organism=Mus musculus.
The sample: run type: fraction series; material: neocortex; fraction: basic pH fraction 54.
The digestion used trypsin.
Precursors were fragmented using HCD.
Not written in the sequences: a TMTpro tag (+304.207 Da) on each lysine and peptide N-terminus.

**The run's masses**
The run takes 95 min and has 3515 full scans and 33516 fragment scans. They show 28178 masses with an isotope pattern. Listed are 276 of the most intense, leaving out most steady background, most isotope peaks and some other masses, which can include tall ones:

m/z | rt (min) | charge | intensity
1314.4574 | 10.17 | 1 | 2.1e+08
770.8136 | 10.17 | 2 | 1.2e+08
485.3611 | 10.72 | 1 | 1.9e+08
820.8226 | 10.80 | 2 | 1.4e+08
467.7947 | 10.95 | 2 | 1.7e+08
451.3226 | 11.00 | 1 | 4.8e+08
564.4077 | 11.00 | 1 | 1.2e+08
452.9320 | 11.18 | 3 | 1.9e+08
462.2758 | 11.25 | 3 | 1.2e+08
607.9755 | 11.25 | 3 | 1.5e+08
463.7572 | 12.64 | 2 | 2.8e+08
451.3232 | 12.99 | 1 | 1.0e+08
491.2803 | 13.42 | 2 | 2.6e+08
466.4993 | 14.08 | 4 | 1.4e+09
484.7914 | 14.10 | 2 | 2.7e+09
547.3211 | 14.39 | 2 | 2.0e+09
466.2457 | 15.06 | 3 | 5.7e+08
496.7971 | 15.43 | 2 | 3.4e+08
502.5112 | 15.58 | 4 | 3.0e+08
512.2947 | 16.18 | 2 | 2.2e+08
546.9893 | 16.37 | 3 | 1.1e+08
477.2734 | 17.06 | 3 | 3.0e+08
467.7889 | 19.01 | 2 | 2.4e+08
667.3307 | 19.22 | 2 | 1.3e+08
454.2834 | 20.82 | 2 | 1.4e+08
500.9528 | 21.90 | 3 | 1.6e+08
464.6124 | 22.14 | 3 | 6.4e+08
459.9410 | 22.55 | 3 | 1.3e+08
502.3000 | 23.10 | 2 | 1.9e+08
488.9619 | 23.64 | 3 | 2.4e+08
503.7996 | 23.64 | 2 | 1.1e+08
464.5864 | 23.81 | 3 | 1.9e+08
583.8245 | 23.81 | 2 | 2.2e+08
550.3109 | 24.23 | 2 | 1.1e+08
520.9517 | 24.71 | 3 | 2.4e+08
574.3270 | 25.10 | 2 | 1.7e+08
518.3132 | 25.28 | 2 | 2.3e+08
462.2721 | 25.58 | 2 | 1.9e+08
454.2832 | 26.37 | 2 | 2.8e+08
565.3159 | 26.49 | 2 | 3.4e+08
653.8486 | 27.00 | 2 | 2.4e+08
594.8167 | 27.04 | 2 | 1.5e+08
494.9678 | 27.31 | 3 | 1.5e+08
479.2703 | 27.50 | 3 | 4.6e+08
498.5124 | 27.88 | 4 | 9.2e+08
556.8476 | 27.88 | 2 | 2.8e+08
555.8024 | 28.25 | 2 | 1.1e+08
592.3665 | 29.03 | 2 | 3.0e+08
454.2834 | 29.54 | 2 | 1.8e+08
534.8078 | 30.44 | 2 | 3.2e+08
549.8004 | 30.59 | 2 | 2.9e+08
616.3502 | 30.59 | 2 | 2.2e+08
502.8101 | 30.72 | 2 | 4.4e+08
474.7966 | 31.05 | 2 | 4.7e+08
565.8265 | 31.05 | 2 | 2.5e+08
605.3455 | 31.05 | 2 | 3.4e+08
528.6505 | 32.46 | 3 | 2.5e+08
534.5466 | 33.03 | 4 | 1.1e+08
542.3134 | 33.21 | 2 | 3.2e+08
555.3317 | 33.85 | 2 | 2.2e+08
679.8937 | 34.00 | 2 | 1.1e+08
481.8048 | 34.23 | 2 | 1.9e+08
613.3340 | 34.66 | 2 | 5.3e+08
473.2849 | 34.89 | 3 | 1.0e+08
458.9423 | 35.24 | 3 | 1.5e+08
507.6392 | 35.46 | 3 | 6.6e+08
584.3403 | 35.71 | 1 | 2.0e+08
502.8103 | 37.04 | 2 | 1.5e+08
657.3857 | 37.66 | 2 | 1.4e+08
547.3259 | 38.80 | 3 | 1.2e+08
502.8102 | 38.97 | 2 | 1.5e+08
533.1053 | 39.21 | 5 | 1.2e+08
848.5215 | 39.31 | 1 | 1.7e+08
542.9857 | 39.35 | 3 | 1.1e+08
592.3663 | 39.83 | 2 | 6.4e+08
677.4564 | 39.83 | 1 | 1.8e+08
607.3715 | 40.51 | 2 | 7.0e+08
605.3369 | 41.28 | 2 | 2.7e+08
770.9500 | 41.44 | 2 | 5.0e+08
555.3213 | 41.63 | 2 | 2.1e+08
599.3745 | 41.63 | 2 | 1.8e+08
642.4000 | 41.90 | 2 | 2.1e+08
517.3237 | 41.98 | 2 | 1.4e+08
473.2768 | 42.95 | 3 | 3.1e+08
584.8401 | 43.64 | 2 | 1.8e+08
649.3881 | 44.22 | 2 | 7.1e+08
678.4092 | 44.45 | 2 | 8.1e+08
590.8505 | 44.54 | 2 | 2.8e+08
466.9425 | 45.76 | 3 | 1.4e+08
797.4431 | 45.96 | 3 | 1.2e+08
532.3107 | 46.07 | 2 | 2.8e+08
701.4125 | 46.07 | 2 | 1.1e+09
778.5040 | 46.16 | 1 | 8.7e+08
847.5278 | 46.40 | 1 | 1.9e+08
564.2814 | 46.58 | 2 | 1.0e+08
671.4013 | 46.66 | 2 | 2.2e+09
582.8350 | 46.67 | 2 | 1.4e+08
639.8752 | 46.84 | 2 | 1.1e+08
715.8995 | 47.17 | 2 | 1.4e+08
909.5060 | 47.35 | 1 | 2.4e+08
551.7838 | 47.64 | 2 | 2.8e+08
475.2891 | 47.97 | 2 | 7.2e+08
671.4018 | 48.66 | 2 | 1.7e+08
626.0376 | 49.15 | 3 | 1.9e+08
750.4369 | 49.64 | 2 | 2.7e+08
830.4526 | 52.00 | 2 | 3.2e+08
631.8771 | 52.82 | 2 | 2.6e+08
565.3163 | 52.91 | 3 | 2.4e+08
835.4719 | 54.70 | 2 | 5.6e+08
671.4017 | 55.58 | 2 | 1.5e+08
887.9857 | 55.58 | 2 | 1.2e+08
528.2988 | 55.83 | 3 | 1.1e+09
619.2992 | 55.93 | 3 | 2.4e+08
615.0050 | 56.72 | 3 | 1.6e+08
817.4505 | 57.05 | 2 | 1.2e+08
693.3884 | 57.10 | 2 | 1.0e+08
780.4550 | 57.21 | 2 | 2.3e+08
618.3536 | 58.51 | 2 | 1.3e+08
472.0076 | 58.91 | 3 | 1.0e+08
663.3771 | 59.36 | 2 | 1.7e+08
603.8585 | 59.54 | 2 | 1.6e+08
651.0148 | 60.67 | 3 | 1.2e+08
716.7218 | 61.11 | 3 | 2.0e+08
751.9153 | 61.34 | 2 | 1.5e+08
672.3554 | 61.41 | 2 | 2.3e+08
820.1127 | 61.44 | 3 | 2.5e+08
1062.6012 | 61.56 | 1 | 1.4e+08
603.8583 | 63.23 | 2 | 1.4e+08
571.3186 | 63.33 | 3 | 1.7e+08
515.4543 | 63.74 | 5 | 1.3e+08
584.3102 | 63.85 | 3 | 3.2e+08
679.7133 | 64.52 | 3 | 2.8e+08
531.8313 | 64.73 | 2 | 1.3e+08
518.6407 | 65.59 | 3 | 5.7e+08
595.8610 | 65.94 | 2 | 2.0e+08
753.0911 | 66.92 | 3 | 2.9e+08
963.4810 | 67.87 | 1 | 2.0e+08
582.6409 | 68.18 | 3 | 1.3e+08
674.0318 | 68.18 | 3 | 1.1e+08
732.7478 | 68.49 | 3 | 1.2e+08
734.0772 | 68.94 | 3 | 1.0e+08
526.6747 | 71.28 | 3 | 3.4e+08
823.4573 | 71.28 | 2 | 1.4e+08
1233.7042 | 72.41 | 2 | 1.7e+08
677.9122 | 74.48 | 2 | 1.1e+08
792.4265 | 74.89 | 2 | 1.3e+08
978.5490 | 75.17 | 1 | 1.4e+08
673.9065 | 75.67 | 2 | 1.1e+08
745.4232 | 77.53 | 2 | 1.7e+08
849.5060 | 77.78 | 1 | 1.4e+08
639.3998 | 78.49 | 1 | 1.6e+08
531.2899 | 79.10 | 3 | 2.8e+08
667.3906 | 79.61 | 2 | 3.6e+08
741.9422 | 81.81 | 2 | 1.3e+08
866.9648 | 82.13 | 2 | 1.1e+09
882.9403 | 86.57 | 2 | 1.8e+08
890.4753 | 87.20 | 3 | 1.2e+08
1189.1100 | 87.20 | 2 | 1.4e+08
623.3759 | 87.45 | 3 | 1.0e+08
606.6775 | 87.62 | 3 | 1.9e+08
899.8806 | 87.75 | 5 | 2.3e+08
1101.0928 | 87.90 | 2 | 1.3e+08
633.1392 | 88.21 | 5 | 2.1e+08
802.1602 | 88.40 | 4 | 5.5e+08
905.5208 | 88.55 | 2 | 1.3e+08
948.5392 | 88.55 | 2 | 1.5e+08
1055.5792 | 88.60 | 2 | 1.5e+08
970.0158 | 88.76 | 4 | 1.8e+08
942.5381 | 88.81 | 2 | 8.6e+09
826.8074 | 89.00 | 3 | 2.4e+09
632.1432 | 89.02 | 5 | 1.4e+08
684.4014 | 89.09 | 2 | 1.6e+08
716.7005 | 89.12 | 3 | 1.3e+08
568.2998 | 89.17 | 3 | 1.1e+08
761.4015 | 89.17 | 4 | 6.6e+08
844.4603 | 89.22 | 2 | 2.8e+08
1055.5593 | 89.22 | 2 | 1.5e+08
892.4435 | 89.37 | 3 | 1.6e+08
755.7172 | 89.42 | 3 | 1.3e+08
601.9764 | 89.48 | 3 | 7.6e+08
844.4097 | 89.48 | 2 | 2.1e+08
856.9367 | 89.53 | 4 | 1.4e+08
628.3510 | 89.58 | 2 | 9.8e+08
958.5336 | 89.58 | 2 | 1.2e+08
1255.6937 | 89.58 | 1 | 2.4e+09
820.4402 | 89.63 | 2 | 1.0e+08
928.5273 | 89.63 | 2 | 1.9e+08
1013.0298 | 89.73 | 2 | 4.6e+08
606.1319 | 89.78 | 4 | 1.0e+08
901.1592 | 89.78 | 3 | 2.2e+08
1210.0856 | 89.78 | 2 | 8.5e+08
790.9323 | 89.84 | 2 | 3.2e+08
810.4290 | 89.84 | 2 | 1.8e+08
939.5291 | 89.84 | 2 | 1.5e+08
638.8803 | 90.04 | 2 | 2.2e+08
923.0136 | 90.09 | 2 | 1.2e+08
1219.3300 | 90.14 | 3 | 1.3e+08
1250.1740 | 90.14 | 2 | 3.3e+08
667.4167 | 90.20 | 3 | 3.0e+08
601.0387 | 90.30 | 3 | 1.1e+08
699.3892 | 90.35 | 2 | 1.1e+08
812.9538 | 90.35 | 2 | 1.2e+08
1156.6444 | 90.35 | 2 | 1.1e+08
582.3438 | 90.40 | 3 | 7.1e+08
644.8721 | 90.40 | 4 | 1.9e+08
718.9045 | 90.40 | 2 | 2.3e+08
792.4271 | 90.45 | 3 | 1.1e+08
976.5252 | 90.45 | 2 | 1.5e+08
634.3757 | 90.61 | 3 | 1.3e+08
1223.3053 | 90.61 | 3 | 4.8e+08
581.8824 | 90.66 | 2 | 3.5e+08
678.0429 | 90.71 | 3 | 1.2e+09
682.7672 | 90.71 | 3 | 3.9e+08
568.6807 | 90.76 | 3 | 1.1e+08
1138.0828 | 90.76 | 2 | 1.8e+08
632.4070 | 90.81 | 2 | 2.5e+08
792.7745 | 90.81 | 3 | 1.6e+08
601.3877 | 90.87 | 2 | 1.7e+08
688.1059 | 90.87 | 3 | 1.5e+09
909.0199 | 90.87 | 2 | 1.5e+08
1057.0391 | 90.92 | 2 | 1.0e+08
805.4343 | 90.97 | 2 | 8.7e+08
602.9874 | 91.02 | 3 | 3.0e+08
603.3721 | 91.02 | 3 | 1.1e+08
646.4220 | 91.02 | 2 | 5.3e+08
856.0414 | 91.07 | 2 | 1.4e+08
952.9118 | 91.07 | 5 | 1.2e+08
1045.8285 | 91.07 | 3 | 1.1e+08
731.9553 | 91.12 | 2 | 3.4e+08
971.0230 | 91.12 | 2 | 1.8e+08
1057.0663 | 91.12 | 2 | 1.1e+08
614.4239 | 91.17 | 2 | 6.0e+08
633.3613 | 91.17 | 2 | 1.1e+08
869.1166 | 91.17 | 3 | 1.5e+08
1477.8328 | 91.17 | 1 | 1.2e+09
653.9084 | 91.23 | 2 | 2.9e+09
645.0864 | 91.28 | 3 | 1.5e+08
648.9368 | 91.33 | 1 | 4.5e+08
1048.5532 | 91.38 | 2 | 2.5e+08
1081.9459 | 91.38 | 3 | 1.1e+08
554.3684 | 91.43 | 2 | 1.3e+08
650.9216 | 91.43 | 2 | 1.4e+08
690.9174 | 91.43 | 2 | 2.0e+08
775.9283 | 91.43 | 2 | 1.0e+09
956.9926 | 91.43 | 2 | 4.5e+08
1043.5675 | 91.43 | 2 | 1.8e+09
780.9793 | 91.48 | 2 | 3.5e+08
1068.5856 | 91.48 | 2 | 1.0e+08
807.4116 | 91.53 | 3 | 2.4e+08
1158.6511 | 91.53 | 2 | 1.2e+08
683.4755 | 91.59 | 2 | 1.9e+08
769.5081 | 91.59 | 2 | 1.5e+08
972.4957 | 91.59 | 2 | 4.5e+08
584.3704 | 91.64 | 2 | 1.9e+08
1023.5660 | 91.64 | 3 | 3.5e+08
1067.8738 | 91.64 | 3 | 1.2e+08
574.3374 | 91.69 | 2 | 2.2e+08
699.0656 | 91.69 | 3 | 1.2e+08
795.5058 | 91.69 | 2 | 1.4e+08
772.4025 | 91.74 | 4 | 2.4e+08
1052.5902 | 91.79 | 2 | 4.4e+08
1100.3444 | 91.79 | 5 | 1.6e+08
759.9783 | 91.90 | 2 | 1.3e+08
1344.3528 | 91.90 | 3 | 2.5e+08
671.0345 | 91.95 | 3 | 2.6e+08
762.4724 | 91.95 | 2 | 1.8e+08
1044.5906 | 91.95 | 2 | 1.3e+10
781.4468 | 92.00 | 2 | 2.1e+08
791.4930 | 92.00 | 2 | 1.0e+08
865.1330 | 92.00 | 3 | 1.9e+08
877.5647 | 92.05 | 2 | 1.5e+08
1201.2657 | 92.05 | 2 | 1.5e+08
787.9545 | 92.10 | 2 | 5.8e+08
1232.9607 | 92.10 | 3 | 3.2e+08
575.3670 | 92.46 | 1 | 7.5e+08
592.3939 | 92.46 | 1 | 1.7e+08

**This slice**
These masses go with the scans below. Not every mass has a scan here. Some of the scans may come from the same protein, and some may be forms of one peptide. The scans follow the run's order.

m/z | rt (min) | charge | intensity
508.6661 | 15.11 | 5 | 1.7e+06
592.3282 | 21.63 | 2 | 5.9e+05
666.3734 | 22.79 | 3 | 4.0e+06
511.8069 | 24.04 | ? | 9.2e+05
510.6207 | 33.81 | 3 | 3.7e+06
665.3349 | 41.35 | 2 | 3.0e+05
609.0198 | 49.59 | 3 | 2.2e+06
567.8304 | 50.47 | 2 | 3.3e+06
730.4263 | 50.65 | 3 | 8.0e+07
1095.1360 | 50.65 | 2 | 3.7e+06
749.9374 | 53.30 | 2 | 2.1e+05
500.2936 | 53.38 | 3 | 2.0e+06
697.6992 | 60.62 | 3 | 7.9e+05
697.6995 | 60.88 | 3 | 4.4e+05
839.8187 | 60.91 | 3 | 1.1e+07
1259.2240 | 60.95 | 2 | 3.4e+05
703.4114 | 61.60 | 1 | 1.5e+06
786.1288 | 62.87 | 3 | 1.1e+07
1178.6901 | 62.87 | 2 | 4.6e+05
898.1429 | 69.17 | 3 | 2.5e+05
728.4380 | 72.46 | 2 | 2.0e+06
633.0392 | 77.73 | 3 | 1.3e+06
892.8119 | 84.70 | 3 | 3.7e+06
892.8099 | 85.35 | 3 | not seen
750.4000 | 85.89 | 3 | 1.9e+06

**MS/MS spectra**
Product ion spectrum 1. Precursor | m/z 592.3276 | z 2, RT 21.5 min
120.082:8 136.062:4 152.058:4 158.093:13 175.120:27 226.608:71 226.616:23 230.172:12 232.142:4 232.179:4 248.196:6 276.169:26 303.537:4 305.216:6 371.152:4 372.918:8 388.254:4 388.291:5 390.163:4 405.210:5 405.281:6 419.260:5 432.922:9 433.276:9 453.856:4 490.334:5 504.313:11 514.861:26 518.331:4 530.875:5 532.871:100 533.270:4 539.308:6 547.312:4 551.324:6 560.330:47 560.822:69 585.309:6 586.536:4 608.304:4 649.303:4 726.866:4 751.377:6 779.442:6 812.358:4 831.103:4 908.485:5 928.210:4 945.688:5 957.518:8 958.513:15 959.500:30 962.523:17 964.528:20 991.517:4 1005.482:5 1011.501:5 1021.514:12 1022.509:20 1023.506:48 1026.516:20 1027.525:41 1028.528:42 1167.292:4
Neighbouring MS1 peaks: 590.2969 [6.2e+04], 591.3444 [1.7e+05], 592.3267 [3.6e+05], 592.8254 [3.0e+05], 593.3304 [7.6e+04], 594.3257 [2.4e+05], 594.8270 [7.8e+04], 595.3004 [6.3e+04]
Putative peptide: QAFQETR, 0.90
Fragment matches:
y1 +R: 175.120
y2 +T: 276.169
y3 +E: 405.210
y4 +Q: 533.270
y6 +AF: 751.377
b1 +Q: 433.276
b2 +A: 504.313
b4 +FQ: 779.442
b5 +E: 908.485
y1-NH3: 158.093
b6-H2O: 991.517
a1: 405.281
imm F: 120.082
cleaved tag: 305.216

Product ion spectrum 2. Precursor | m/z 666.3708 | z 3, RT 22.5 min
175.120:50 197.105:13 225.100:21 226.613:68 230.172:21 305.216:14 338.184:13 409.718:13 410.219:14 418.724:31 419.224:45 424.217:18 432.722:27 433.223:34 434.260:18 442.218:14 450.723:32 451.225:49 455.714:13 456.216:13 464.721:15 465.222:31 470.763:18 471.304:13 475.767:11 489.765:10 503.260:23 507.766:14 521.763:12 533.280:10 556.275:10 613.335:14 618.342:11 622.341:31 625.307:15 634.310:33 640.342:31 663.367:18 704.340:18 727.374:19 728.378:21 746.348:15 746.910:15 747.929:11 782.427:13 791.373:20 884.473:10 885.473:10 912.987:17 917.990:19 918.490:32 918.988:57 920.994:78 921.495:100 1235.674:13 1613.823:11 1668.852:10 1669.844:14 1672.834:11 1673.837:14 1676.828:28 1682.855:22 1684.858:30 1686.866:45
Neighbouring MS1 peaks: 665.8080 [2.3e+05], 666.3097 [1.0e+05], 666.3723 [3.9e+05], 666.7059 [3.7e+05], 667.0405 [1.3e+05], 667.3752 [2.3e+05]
Putative peptide: EAGTVGKGGEQAER, 0.90
Fragment matches:
y1 +R: 175.120
y4 +QAE: 503.260
y7 +GGE: 746.348
y9 +GK: 1235.674
y9^2+: 618.342
y12^2+ +GTV: 746.910
y13^2+ +A: 782.427
b1 +E: 434.260
b4 +AGT: 663.367
b10^2+: 747.929
cleaved tag: 305.216

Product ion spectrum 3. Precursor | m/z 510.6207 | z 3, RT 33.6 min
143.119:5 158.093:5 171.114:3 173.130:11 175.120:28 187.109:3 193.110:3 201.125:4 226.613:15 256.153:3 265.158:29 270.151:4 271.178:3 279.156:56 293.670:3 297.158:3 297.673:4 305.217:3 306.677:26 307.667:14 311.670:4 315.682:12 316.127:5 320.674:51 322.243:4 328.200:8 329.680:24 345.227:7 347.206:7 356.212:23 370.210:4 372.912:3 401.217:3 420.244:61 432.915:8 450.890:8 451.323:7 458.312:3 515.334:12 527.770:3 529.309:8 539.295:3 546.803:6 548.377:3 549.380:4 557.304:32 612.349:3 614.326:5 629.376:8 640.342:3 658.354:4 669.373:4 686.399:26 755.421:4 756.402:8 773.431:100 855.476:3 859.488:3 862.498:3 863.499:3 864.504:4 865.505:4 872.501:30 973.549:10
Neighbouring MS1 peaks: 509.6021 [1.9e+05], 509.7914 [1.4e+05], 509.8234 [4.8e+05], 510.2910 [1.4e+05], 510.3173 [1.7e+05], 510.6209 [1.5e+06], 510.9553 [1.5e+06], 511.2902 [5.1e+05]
Putative peptide: DHTVSGNGLGIR, 0.99
Fragment matches:
y1 +R: 175.120
y3 +GI: 345.227
y4 +L: 458.312
y5 +G: 515.334
y6 +N: 629.376
y7 +G: 686.399
y8 +S: 773.431
y9 +V: 872.501
y10 +T: 973.549
b1 +D: 420.244
b2 +H: 557.304
b2^2+: 279.156
b3 +T: 658.354
b3^2+: 329.680
y1-NH3: 158.093
y2-NH3: 271.178
y3-NH3: 328.200
y6-NH3: 612.349
y6-NH3^2+: 306.677
y7-NH3: 669.373
y8-H2O: 755.421
y8-NH3: 756.402
y9-NH3: 855.476
y11-H2O^2+: 546.803
b2-H2O: 539.295
b2-H2O^2+: 270.151
b3-H2O: 640.342
b3-H2O^2+: 320.674
b4-H2O^2+: 370.210
b8-H2O^2+: 527.770
a2: 529.309
int(GL-CO): 143.119
int(GL): 171.114
int(TV-CO): 173.130
int(VS): 187.109
int(TV): 201.125
int(SGNG): 316.127
cleaved tag: 305.217

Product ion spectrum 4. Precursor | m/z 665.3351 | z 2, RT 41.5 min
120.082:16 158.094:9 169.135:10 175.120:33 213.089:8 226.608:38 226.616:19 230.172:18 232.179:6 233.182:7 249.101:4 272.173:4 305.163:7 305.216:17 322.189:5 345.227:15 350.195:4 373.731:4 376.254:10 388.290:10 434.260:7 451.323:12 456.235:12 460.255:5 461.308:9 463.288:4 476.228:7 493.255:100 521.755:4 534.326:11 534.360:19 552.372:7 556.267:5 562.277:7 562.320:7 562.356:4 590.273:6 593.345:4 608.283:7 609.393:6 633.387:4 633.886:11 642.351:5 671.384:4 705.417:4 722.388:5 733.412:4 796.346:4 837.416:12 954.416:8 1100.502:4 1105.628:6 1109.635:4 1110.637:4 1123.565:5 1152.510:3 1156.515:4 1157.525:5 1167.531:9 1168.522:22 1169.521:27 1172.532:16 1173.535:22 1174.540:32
Putative peptide: ASAMGDGNFR, 0.99
Fragment matches:
y1 +R: 175.120
y2 +F: 322.189
y4 +GN: 493.255
y5 +D: 608.283
y7 +MG: 796.346
y9 +SA: 954.416
b1 +A: 376.254
b2 +S: 463.288
b3 +A: 534.326
b5 +MG: 722.388
b6 +D: 837.416
y1-NH3: 158.094
y2-NH3: 305.163
y4-NH3: 476.228
y5-H2O: 590.273
imm F: 120.082
cleaved tag: 305.216

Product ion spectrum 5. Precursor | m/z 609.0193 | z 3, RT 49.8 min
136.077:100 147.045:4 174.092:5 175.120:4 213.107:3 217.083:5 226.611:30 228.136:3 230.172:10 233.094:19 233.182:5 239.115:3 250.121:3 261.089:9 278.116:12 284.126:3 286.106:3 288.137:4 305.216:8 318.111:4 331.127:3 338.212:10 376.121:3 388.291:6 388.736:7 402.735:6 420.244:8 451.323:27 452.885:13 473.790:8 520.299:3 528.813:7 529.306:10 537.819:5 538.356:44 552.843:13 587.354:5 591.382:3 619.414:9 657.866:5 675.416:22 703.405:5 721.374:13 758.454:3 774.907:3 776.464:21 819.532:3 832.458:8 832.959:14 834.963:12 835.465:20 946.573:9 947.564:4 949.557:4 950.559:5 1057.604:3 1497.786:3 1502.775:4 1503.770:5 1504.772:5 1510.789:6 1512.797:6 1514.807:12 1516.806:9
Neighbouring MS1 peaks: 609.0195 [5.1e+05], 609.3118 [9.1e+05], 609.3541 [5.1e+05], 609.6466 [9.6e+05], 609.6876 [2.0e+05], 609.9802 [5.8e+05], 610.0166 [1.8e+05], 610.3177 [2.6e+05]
Putative peptide: DVSDERLSPAK, 0.90
Fragment matches:
y1 +K: 451.323
y3 +PA: 619.414
y5 +LS: 819.532
y7^2+ +ER: 552.843
y10^2+ +VSD: 703.405
b1 +D: 420.244
b4 +VSD: 721.374
cleaved tag: 305.216

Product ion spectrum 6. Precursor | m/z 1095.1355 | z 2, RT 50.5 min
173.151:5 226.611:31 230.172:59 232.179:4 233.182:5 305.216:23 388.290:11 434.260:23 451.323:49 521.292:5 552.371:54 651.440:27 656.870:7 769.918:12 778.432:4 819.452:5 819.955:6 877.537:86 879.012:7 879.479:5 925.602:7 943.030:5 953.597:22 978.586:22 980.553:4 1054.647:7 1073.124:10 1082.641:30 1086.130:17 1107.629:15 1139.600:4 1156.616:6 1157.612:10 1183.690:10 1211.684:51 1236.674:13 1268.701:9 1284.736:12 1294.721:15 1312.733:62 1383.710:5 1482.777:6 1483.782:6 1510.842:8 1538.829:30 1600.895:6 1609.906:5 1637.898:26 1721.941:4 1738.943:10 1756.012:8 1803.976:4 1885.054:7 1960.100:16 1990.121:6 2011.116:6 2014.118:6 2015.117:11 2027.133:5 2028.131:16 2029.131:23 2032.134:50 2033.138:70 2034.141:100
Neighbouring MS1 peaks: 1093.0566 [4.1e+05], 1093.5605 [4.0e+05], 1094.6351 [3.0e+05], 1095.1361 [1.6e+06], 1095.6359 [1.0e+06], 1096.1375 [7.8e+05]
Putative peptide: ESKEETPEVTK, 0.99
Fragment matches:
y1 +K: 451.323
y2 +T: 552.371
y3 +V: 651.440
y5 +PE: 877.537
y6 +T: 978.586
y7 +E: 1107.629
y8 +E: 1236.674
y10 +SK: 1756.012
b1 +E: 434.260
b2 +S: 521.292
b3 +K: 953.597
b4 +E: 1082.641
b5 +E: 1211.684
b6 +T: 1312.733
b6^2+: 656.870
b8 +PE: 1538.829
b8^2+: 769.918
b9 +V: 1637.898
b9^2+: 819.452
b10 +T: 1738.943
b6-H2O: 1294.721
a3: 925.602
a4: 1054.647
a5: 1183.690
a6: 1284.736
a8: 1510.842
a9: 1609.906
precursor-H2O^2+: 1086.130
int(SKEE): 778.432
cleaved tag: 305.216
b9^2+ iso1: 819.955

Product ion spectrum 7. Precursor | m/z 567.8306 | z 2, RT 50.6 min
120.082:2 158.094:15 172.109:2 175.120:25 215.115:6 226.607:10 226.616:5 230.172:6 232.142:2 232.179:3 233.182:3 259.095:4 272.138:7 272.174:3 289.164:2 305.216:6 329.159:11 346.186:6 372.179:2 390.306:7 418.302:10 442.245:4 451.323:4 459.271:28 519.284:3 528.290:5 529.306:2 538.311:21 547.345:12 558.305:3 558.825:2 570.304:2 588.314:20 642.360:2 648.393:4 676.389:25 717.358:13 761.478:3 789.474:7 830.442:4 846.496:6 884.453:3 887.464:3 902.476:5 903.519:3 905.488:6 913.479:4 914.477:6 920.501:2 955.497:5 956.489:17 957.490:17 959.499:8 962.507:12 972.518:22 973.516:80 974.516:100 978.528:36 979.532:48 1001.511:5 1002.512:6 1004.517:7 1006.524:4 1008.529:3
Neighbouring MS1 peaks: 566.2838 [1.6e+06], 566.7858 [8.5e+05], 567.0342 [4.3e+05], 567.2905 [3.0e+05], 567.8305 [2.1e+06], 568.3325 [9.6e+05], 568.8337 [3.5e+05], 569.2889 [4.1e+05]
Putative peptide: IEELGGGR, 0.99
Fragment matches:
y1 +R: 175.120
y2 +G: 232.142
y3 +G: 289.164
y4 +G: 346.186
y5 +L: 459.271
y6 +E: 588.314
y7 +E: 717.358
b1 +I: 418.302
b2 +E: 547.345
b3 +E: 676.389
b4 +L: 789.474
b5 +G: 846.496
b6 +G: 903.519
y1-NH3: 158.094
y2-NH3: 215.115
y3-NH3: 272.138
y4-NH3: 329.159
y5-NH3: 442.245
y6-H2O: 570.304
a1: 390.306
a3: 648.393
a4: 761.478
precursor-H2O^2+: 558.825
int(EEL): 372.179
cleaved tag: 305.216

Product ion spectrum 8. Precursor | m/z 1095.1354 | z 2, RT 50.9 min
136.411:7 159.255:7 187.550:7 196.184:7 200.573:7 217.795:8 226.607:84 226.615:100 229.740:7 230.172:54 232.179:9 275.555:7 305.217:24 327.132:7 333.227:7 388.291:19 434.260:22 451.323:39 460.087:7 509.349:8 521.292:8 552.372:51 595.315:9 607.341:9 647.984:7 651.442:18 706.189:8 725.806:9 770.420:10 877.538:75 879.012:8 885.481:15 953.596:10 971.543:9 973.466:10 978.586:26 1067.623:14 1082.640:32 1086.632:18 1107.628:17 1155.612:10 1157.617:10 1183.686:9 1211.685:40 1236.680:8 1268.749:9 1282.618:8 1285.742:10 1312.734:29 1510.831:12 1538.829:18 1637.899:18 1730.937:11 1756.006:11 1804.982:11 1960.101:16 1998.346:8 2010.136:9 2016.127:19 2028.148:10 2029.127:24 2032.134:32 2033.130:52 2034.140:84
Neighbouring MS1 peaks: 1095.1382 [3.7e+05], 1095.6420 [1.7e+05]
Same precursor as scan 6 and at about the same time. The peaks in common include scan 6's y1, y2, y3, y5, y6, y7, y8 and y10.
Putative peptide: ESKEETPEVTK, 0.99
Fragment matches:
y1 +K: 451.323
y2 +T: 552.372
y3 +V: 651.442
y5 +PE: 877.538
y6 +T: 978.586
y7 +E: 1107.628
y8 +E: 1236.680
y10 +SK: 1756.006
b1 +E: 434.260
b2 +S: 521.292
b3 +K: 953.596
b4 +E: 1082.640
b5 +E: 1211.685
b6 +T: 1312.734
b8 +PE: 1538.829
b9 +V: 1637.899
a5: 1183.686
a8: 1510.831
precursor-NH3^2+: 1086.632
cleaved tag: 305.217

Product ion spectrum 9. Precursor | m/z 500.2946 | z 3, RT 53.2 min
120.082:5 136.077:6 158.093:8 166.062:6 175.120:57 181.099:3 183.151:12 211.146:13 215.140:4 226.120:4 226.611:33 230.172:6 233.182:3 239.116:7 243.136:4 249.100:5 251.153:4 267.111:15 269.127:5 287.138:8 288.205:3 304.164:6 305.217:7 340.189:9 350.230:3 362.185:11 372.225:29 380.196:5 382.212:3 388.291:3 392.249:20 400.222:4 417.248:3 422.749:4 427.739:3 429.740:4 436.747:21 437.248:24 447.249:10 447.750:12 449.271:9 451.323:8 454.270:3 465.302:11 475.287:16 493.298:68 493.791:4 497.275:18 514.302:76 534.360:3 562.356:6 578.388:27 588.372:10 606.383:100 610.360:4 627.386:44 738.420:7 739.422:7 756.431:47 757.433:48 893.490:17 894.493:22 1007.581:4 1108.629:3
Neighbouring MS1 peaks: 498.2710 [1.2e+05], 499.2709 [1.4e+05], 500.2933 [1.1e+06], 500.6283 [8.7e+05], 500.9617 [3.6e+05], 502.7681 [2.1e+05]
Putative peptide: STIHELPLER, 0.99
Fragment matches:
y1 +R: 175.120
y2 +E: 304.164
y3 +L: 417.248
y4 +P: 514.302
y5 +L: 627.386
y6 +E: 756.431
y7 +H: 893.490
y7^2+: 447.249
b1 +S: 392.249
b2 +T: 493.298
b3 +I: 606.383
b4^2+ +H: 372.225
b5^2+ +E: 436.747
y1-NH3: 158.093
y2-NH3: 287.138
y3-NH3: 400.222
y4-NH3: 497.275
y5-NH3: 610.360
y6-H2O: 738.420
b2-H2O: 475.287
b3-H2O: 588.372
b5-H2O^2+: 427.739
a2: 465.302
a3: 578.388
int(LP-CO): 183.151
int(LP): 211.146
int(TI): 215.140
int(HE-CO): 239.116
int(EL): 243.136
int(HE-H2O): 249.100
int(IH): 251.153
int(HE): 267.111
int(ELP): 340.189
int(IHE-H2O): 362.185
int(IHE): 380.196
cleaved tag: 305.217
y7^2+ iso1: 447.750

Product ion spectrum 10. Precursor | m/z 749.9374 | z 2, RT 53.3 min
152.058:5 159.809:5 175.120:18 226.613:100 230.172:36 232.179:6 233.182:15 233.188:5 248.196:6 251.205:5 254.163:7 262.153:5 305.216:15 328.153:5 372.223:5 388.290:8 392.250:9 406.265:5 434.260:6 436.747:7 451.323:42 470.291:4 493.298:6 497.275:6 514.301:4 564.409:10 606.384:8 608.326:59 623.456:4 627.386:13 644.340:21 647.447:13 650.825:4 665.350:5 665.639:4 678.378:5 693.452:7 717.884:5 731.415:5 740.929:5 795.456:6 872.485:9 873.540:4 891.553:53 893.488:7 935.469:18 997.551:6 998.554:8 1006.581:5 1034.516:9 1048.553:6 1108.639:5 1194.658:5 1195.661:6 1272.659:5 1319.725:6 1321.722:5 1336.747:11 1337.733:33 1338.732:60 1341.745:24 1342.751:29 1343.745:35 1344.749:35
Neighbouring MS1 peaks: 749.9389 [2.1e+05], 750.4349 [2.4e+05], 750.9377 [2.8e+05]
The same neutral mass as scan 9, in a different charge state and at about the same time. Shared peaks include that scan's b1, b2, b3, b5^2+, y1, y4, y5 and y7.
Putative peptide: STIHELPLER, 0.90
Fragment matches:
y1 +R: 175.120
y4 +PLE: 514.301
y5 +L: 627.386
y7 +HE: 893.488
y8 +I: 1006.581
b1 +S: 392.250
b2 +T: 493.298
b3 +I: 606.384
b5 +HE: 872.485
b5^2+: 436.747
y4-NH3: 497.275
precursor-H2O^2+: 740.929
cleaved tag: 305.216

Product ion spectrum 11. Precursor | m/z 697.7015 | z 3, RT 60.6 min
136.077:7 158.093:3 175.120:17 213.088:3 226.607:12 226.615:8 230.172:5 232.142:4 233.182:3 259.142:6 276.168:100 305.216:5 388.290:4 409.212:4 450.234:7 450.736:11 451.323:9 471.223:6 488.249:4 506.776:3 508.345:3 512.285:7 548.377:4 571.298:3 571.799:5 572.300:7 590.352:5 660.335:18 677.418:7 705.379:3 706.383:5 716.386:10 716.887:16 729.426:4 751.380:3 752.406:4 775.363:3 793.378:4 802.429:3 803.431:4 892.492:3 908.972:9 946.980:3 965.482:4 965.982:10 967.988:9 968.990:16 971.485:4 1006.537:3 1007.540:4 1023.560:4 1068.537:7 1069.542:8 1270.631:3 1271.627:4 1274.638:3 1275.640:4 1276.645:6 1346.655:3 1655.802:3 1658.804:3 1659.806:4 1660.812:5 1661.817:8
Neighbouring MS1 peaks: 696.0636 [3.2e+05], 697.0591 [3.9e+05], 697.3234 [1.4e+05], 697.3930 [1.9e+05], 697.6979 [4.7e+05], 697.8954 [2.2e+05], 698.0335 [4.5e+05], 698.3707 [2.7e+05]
Putative peptide: LGDRYNPPVDATPDTR, 0.99
Fragment matches:
y1 +R: 175.120
y2 +T: 276.168
y4 +PD: 488.249
y6 +AT: 660.335
y7 +D: 775.363
y9 +PV: 971.485
y10 +P: 1068.537
y13^2+ +RYN: 751.380
b3 +LGD: 590.352
b6 +RYN: 1023.560
b6^2+: 512.285
b10^2+: 716.386
b12^2+ +AT: 802.429
y1-NH3: 158.093
y2-NH3: 259.142
y4-NH3: 471.223
y15-H2O: 1655.802
b4-NH3: 729.426
b5-NH3: 892.492
b6-NH3: 1006.537
int(PD): 213.088
int(PPVD): 409.212
imm Y: 136.077
cleaved tag: 305.216
b10^2+ iso1: 716.887
y10 iso1: 1069.542

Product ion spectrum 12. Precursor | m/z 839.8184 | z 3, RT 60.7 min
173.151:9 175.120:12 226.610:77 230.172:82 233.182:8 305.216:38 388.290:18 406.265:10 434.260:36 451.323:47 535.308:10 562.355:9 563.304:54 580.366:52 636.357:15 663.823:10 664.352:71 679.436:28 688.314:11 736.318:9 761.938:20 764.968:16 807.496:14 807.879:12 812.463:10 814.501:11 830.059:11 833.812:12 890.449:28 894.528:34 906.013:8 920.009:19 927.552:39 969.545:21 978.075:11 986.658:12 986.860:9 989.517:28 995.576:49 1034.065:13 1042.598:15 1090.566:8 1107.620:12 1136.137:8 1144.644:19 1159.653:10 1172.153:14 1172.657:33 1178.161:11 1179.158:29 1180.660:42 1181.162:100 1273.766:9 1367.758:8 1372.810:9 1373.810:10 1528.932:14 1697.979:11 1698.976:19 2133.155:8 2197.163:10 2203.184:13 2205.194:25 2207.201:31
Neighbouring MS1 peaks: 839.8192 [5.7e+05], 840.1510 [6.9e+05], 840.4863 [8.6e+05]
Putative peptide: EETPEVTKTSQVEK, 0.99
Fragment matches:
y1 +K: 451.323
y2 +E: 580.366
y3 +V: 679.436
y4 +Q: 807.496
y5 +S: 894.528
y6 +T: 995.576
y8 +TK: 1528.932
y8^2+: 764.968
y9^2+ +V: 814.501
y11^2+ +PE: 927.552
y12^2+ +T: 978.075
y13^2+ +E: 1042.598
b1 +E: 434.260
b2 +E: 563.304
b3 +T: 664.352
b5 +PE: 890.449
b6 +V: 989.517
b7 +T: 1090.566
b8^2+ +K: 761.938
b9^2+ +T: 812.463
b11^2+ +SQ: 920.009
b12^2+ +V: 969.545
b13^2+ +E: 1034.065
y2-H2O: 562.355
a1: 406.265
a2: 535.308
a3: 636.357
precursor-H2O^3+: 833.812
cleaved tag: 305.216

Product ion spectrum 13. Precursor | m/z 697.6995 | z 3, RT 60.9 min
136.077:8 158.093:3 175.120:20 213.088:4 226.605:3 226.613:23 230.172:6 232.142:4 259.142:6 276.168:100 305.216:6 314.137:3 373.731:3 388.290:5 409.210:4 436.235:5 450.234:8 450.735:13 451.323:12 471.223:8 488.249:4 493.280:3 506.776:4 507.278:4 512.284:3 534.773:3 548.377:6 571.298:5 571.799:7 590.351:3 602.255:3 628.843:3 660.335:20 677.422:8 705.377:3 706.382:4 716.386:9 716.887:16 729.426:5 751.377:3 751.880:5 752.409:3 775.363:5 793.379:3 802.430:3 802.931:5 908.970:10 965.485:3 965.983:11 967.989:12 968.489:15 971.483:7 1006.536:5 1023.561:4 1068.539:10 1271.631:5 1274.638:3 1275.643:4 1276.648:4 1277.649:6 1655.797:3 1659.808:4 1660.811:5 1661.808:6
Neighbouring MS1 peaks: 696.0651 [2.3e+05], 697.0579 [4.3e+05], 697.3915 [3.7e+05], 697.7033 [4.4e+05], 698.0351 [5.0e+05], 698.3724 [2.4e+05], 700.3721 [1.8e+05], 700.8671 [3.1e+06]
The same precursor as scan 11 and at about the same time. The peaks in common include that scan's y1, y2, y4, y6, y7, y9, y10 and y13^2+.
Putative peptide: LGDRYNPPVDATPDTR, 0.90
Fragment matches:
y1 +R: 175.120
y2 +T: 276.168
y4 +PD: 488.249
y6 +AT: 660.335
y7 +D: 775.363
y9 +PV: 971.483
y10 +P: 1068.539
y10^2+: 534.773
y13^2+ +RYN: 751.377
b3 +LGD: 590.351
b4^2+ +R: 373.731
b6 +YN: 1023.561
b6^2+: 512.284
b10^2+: 716.386
b12^2+ +AT: 802.430
y1-NH3: 158.093
y2-NH3: 259.142
y4-NH3: 471.223
y15-H2O: 1655.797
b4-NH3: 729.426
b6-NH3: 1006.536
int(PD): 213.088
int(TPD): 314.137
int(PPVD): 409.210
imm Y: 136.077
cleaved tag: 305.216
y13^2+ iso1: 751.880
b12^2+ iso1: 802.931

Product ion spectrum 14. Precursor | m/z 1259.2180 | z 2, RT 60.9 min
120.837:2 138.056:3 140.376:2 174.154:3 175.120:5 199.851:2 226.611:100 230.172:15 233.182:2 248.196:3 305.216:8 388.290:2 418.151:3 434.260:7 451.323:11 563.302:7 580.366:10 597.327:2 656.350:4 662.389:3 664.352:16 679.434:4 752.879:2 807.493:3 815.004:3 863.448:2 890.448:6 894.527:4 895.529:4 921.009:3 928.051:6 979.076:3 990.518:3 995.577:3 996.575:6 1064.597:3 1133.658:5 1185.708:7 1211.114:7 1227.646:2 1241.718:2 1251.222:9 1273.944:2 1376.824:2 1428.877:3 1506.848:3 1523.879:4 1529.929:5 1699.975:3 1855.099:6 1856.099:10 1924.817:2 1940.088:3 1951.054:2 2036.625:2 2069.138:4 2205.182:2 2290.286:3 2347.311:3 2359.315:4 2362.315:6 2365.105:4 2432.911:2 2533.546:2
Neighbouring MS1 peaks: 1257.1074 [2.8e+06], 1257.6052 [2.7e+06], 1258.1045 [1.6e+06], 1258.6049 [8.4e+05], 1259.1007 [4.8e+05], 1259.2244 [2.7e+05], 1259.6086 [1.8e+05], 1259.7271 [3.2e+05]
The same neutral mass as scan 12, in a different charge state and at about the same time. Shared peaks include scan 12's b3, b5, y1, y2, y3, y4, y5 and y6.
Putative peptide: EETPEVTKTSQVEK, 0.90
Fragment matches:
y1 +K: 451.323
y2 +E: 580.366
y3 +V: 679.434
y4 +Q: 807.493
y5 +S: 894.527
y6 +T: 995.577
b1 +E: 434.260
b2 +E: 563.302
b3 +T: 664.352
b5 +PE: 890.448
cleaved tag: 305.216
y5 iso1: 895.529

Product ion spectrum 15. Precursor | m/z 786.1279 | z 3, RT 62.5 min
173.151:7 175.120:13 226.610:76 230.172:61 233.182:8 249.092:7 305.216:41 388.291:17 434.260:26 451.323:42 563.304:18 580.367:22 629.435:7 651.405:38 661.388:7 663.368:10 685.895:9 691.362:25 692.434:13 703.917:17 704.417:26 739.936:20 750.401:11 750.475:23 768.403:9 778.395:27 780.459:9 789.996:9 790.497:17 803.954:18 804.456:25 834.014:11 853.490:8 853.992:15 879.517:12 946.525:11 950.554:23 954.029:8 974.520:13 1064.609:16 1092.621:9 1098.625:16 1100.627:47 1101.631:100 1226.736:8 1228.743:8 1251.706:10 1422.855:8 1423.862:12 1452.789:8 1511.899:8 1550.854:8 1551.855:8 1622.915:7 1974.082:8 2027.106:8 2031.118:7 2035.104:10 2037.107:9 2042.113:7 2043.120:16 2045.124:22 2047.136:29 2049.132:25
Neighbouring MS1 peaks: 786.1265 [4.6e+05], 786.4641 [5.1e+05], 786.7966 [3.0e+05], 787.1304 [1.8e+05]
Putative peptide: EEQSPVKAEVAEK, 0.99
Fragment matches:
y1 +K: 451.323
y2 +E: 580.367
y3 +A: 651.405
y4 +V: 750.475
y5 +E: 879.517
y6 +A: 950.554
y9^2+ +PVK: 789.996
b1 +E: 434.260
b2 +E: 563.304
b3 +Q: 691.362
b4 +S: 778.395
b6 +PV: 974.520
b7^2+ +K: 703.917
b9^2+ +AE: 803.954
b10^2+ +V: 853.490
a3: 663.368
a4: 750.401
a6: 946.525
precursor-NH3^3+: 780.459
int(PVK): 629.435
cleaved tag: 305.216
b7^2+ iso1: 704.417
y9^2+ iso1: 790.497
b9^2+ iso1: 804.456
b10^2+ iso1: 853.992

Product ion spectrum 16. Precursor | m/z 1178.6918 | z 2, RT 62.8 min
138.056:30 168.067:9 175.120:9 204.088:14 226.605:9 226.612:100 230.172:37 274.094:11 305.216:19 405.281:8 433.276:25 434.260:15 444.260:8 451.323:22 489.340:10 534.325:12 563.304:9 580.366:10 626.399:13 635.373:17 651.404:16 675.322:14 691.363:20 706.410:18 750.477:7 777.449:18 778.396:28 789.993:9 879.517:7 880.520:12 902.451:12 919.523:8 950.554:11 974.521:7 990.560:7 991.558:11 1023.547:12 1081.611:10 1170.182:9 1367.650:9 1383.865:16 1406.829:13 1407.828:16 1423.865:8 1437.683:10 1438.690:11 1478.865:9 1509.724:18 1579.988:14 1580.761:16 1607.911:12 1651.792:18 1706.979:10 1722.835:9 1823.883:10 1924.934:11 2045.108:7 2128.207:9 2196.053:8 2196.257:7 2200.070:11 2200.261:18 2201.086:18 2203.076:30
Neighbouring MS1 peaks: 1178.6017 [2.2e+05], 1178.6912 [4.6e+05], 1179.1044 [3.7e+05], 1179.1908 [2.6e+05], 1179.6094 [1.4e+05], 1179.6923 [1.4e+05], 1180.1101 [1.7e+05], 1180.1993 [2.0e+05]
Same neutral mass as scan 15, in a different charge state and at about the same time. The peaks in common include scan 15's b6, y1, y2, y3, y4, y5, y6 and y9^2+.
Putative peptide: EEQSPVKAEVAEK, 0.99
Fragment matches:
y1 +K: 451.323
y2 +E: 580.366
y3 +A: 651.404
y4 +V: 750.477
y5 +E: 879.517
y6 +A: 950.554
y9^2+ +PVK: 789.993
b1 +E: 434.260
b2 +E: 563.304
b3 +Q: 691.363
b4 +S: 778.396
b6 +PV: 974.521
b7 +K: 1406.829
precursor-NH3^2+: 1170.182
cleaved tag: 305.216
b7 iso1: 1407.828
Likely co-fragmented peptide: QTTAAAAATFSEQVGGGSGGAGR (2+), giving y1 175.120, b2 534.325, b3 635.373, y9 675.322, b4 706.410, b5 777.449, y11 902.451, b7 919.523, b8 990.560, y16 1437.683

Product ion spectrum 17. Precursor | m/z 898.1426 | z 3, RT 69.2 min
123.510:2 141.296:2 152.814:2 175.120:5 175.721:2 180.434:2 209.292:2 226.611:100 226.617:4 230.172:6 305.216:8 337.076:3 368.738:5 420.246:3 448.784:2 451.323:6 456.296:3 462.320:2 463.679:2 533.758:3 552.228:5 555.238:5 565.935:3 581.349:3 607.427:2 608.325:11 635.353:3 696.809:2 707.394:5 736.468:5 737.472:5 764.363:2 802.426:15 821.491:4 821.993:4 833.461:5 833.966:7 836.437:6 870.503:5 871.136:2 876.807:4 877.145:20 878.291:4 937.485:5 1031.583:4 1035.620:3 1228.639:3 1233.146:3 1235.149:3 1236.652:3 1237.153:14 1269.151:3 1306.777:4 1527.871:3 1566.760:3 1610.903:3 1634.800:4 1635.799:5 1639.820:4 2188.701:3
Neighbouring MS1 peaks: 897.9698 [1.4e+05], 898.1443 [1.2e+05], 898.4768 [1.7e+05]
Putative peptide: TSDVETM[Oxidation]SSQSALALDERK, 0.90
Fragment matches:
y1 +K: 451.323
y2 +R: 607.427
y3 +E: 736.468
y3^2+: 368.738
y6 +ALD: 1035.620
y9 +SAL: 1306.777
b3 +TSD: 608.325
b4 +V: 707.394
b5 +E: 836.437
b6 +T: 937.485
precursor-CH4SO^3+: 876.807
cleaved tag: 305.216

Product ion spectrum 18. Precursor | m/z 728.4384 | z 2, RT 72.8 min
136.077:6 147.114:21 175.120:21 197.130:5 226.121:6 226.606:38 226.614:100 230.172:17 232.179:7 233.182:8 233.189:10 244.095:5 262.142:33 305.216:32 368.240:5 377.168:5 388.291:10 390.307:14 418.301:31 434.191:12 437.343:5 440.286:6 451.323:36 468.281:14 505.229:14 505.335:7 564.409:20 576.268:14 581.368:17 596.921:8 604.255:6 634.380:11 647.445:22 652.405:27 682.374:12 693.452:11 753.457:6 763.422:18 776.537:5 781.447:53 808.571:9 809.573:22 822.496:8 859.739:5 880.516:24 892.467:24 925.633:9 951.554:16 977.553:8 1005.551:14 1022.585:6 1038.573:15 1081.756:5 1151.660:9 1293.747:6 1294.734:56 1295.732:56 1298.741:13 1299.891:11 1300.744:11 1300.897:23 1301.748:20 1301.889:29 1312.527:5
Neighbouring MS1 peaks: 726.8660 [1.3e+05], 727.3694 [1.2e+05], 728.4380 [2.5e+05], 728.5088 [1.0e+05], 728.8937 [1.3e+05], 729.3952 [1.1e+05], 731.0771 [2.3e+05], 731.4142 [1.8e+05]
Putative peptide: ISEEEIK, 0.65; LSEEELK, 0.30
These differ only by I and L, which have the same mass.
Fragment matches, taking the likeliest candidate:
y1 +K: 451.323
y2 +I: 564.409
y3 +E: 693.452
y4 +E: 822.496
y6 +SE: 1038.573
b1 +I: 418.301
b2 +S: 505.335
b3 +E: 634.380
b4 +E: 763.422
b5 +E: 892.467
b6 +I: 1005.551
a1: 390.307
a6: 977.553
cleaved tag: 305.216

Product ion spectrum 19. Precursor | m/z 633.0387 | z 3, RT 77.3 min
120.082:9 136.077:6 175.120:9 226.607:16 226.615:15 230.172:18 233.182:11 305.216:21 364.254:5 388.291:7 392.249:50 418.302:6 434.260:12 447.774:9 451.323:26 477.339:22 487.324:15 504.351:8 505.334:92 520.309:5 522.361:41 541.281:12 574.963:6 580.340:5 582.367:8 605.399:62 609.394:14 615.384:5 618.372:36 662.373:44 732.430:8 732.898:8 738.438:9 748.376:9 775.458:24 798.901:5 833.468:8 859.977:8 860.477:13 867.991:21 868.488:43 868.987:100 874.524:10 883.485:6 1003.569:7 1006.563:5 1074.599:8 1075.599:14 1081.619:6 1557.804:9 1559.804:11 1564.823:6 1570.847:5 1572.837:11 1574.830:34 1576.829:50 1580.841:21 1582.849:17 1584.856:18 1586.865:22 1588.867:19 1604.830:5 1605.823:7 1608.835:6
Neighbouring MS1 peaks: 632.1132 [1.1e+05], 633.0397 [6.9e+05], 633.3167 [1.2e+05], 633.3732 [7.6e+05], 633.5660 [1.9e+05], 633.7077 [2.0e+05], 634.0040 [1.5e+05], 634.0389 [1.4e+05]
Putative peptide: ELDLVERESAK, 0.99
Fragment matches:
y1 +K: 451.323
y2 +A: 522.361
y3 +S: 609.394
y4 +E: 738.438
y5^2+ +R: 447.774
y8^2+ +LVE: 618.372
y10^2+ +LD: 732.430
b1 +E: 434.260
b3 +LD: 662.373
b4 +L: 775.458
b5 +V: 874.524
b6 +E: 1003.569
b7^2+ +R: 580.340
y2-H2O: 504.351
y2-NH3: 505.334
y6-NH3: 1006.563
cleaved tag: 305.216

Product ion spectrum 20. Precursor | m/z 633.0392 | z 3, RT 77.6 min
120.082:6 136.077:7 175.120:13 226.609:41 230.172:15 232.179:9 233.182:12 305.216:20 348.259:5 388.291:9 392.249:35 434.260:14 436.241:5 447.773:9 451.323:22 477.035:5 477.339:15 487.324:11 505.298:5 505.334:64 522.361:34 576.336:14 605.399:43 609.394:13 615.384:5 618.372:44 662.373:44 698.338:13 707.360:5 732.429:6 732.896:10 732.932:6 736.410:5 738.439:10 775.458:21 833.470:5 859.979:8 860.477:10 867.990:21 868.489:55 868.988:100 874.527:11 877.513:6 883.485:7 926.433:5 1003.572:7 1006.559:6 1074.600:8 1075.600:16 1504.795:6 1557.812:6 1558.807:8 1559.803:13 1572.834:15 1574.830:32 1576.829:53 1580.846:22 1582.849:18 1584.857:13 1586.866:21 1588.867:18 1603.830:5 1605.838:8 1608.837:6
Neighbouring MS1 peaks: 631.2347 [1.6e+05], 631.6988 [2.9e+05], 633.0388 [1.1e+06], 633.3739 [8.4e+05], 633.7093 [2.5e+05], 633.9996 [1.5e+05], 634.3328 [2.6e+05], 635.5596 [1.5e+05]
The same precursor as scan 19 and at about the same time. Recurring here: that scan's b6, y1, y2, y3, y4, y5^2+, y8^2+ and y10^2+.
Putative peptide: ELDLVERESAK, 0.99
Fragment matches:
y1 +K: 451.323
y2 +A: 522.361
y3 +S: 609.394
y4 +E: 738.439
y5^2+ +R: 447.773
y8^2+ +LVE: 618.372
y10^2+ +LD: 732.429
b1 +E: 434.260
b3 +LD: 662.373
b4 +L: 775.458
b5 +V: 874.527
b6 +E: 1003.572
y2-NH3: 505.334
y5-NH3: 877.513
y6-NH3: 1006.559
cleaved tag: 305.216
y10^2+ iso1: 732.932

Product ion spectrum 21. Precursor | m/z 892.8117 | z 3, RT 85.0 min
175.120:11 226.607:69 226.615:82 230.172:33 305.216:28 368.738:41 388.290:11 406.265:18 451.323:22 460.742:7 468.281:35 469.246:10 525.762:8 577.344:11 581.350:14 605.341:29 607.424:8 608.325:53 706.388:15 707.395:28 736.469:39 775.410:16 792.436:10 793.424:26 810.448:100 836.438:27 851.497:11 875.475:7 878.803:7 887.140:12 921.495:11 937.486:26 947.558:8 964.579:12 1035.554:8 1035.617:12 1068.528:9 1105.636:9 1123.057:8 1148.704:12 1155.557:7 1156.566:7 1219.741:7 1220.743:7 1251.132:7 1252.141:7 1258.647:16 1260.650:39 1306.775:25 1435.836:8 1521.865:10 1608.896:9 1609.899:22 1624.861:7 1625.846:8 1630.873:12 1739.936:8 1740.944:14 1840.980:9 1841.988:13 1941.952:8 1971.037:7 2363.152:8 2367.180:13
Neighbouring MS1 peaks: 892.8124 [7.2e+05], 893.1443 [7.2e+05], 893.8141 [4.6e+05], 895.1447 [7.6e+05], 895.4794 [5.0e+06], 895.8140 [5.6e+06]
Compared with scan 17, this peptide measures about 15.99 Da lighter. The peaks in common include that scan's b5, b6, y1, y2, y3, y3^2+, y6 and y9.
Putative peptide: TSDVETMSSQSALALDERK, 0.99
Fragment matches:
y1 +K: 451.323
y2 +R: 607.424
y3 +E: 736.469
y3^2+: 368.738
y4 +D: 851.497
y5 +L: 964.579
y6 +A: 1035.617
y7 +L: 1148.704
y8 +A: 1219.741
y9 +S: 1306.775
y11 +SQ: 1521.865
y12 +S: 1608.896
y13 +M: 1739.936
y14 +T: 1840.980
b1 +T: 406.265
b3 +SD: 608.325
b4 +V: 707.395
b5 +E: 836.438
b6 +T: 937.486
b7 +M: 1068.528
b8 +S: 1155.557
y5-NH3: 947.558
precursor-NH3^3+: 887.140
cleaved tag: 305.216
b8 iso1: 1156.566
y8 iso1: 1220.743
y13 iso1: 1740.944
y14 iso1: 1841.988

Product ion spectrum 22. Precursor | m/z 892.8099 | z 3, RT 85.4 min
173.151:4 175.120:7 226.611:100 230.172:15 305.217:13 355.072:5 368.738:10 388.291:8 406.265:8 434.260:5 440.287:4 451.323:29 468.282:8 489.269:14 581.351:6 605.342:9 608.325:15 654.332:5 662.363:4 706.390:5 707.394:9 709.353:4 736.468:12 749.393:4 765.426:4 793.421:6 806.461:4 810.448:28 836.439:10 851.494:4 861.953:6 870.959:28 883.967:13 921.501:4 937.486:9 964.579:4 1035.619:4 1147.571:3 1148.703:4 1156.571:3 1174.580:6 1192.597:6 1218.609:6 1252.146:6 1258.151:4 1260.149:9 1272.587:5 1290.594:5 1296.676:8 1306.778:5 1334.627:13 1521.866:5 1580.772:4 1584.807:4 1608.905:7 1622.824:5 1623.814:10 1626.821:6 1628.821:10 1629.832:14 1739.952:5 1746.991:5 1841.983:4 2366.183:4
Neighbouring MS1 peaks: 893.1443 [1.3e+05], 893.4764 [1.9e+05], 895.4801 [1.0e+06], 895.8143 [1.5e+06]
Same precursor as scan 21 and at about the same time. Recurring here: scan 21's y4, y5, y6, y7, y9, y11, y12 and y13.
Putative peptide: TSDVETMSSQSALALDERK, 0.99
Fragment matches:
y1 +K: 451.323
y3 +ER: 736.468
y3^2+: 368.738
y4 +D: 851.494
y5 +L: 964.579
y6 +A: 1035.619
y7 +L: 1148.703
y9 +SA: 1306.778
y11 +SQ: 1521.866
y12 +S: 1608.905
y13 +M: 1739.952
b1 +T: 406.265
b3 +SD: 608.325
b4 +V: 707.394
b5 +E: 836.439
b6 +T: 937.486
y13-NH3^2+: 861.953
cleaved tag: 305.217

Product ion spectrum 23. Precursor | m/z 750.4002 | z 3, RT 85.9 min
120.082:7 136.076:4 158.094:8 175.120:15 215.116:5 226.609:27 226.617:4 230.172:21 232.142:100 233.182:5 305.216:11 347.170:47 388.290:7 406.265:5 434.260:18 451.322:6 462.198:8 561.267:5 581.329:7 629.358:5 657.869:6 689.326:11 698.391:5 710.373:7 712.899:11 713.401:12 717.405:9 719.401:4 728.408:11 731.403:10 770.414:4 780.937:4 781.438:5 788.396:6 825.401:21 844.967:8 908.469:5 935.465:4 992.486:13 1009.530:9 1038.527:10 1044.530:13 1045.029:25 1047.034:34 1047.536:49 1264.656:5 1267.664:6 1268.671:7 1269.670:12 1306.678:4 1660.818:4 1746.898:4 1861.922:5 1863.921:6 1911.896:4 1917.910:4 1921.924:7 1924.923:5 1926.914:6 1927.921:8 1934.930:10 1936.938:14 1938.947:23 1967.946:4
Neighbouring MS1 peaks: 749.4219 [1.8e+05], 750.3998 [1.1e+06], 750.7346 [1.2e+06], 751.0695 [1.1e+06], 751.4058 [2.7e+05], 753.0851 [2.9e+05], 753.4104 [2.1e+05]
Putative peptide: EFEDKGFVQVDDGR, 0.99
Fragment matches:
y1 +R: 175.120
y2 +G: 232.142
y3 +D: 347.170
y4 +D: 462.198
y5 +V: 561.267
y6 +Q: 689.326
y7 +V: 788.396
y8 +F: 935.465
y9 +G: 992.486
y10^2+ +K: 712.899
y11^2+ +D: 770.414
y13^2+ +FE: 908.469
b1 +E: 434.260
b2 +F: 581.329
b3 +E: 710.373
b4 +D: 825.401
b5^2+ +K: 629.358
b6^2+ +G: 657.869
b7^2+ +F: 731.403
b8^2+ +V: 780.937
b9^2+ +Q: 844.967
b12^2+ +VDD: 1009.530
y1-NH3: 158.094
y2-NH3: 215.116
a1: 406.265
imm F: 120.082
cleaved tag: 305.216
y10^2+ iso1: 713.401
b8^2+ iso1: 781.438

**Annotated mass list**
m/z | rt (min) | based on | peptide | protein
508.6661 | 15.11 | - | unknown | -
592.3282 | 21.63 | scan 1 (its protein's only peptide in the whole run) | QAFQETR | Adcy5 (or a close relative) (rests on one peptide)
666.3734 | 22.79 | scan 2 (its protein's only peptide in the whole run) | EAGTVGKGGEQAER | Fn3krp (rests on one peptide)
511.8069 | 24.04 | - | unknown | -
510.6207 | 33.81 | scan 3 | DHTVSGNGLGIR | Pclo
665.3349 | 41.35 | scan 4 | ASAMGDGNFR | C2cd5
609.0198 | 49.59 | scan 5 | DVSDERLSPAK | Map1b
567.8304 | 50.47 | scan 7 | IEELGGGR | Ssh2
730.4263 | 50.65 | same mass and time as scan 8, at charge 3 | ESKEETPEVTK | Map1b
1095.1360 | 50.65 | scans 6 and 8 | ESKEETPEVTK | Map1b
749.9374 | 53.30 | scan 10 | STIHELPLER | Ssh2
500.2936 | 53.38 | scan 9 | STIHELPLER | Ssh2
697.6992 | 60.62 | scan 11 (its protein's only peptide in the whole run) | LGDRYNPPVDATPDTR | Dcaf11 (rests on one peptide)
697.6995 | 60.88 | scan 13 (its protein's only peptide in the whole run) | LGDRYNPPVDATPDTR | Dcaf11 (rests on one peptide)
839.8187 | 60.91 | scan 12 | EETPEVTKTSQVEK | Map1b
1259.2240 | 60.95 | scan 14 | EETPEVTKTSQVEK | Map1b
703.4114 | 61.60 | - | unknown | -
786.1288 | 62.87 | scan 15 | EEQSPVKAEVAEK | Map1b
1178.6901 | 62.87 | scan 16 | EEQSPVKAEVAEK | Map1b
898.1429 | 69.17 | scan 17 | TSDVETM[Oxidation]SSQSALALDERK | Map1b
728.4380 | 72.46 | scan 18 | ISEEEIK (I or L uncertain) | Pclo (or a close relative)
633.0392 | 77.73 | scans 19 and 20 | ELDLVERESAK | Pclo
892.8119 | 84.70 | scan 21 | TSDVETMSSQSALALDERK | Map1b
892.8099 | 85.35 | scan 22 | TSDVETMSSQSALALDERK | Map1b
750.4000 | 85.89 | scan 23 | EFEDKGFVQVDDGR | Rars1

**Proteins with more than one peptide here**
- Scans 3, 18, 19 and 20: 3 peptides of Protein piccolo (Pclo, Q9QYX7). These scans cover residues 1399-1405, 3697-3707 and 4433-4444 of its 5068 residues. 1 of the peptides could also come from a close relative.
- Scans 5, 6, 8, 12, 14, 15, 16, 17, 21 and 22: 5 peptides of Microtubule-associated protein 1B (Map1b, P14873). These scans cover residues 560-576, 611-623, 1240-1250 and 1473-1491 of its 2464 residues.
- Scans 7, 9 and 10: 2 peptides of Protein phosphatase Slingshot homolog 2 (Ssh2, Q5SW75). These scans cover residues 676-683 and 783-792 of its 1423 residues.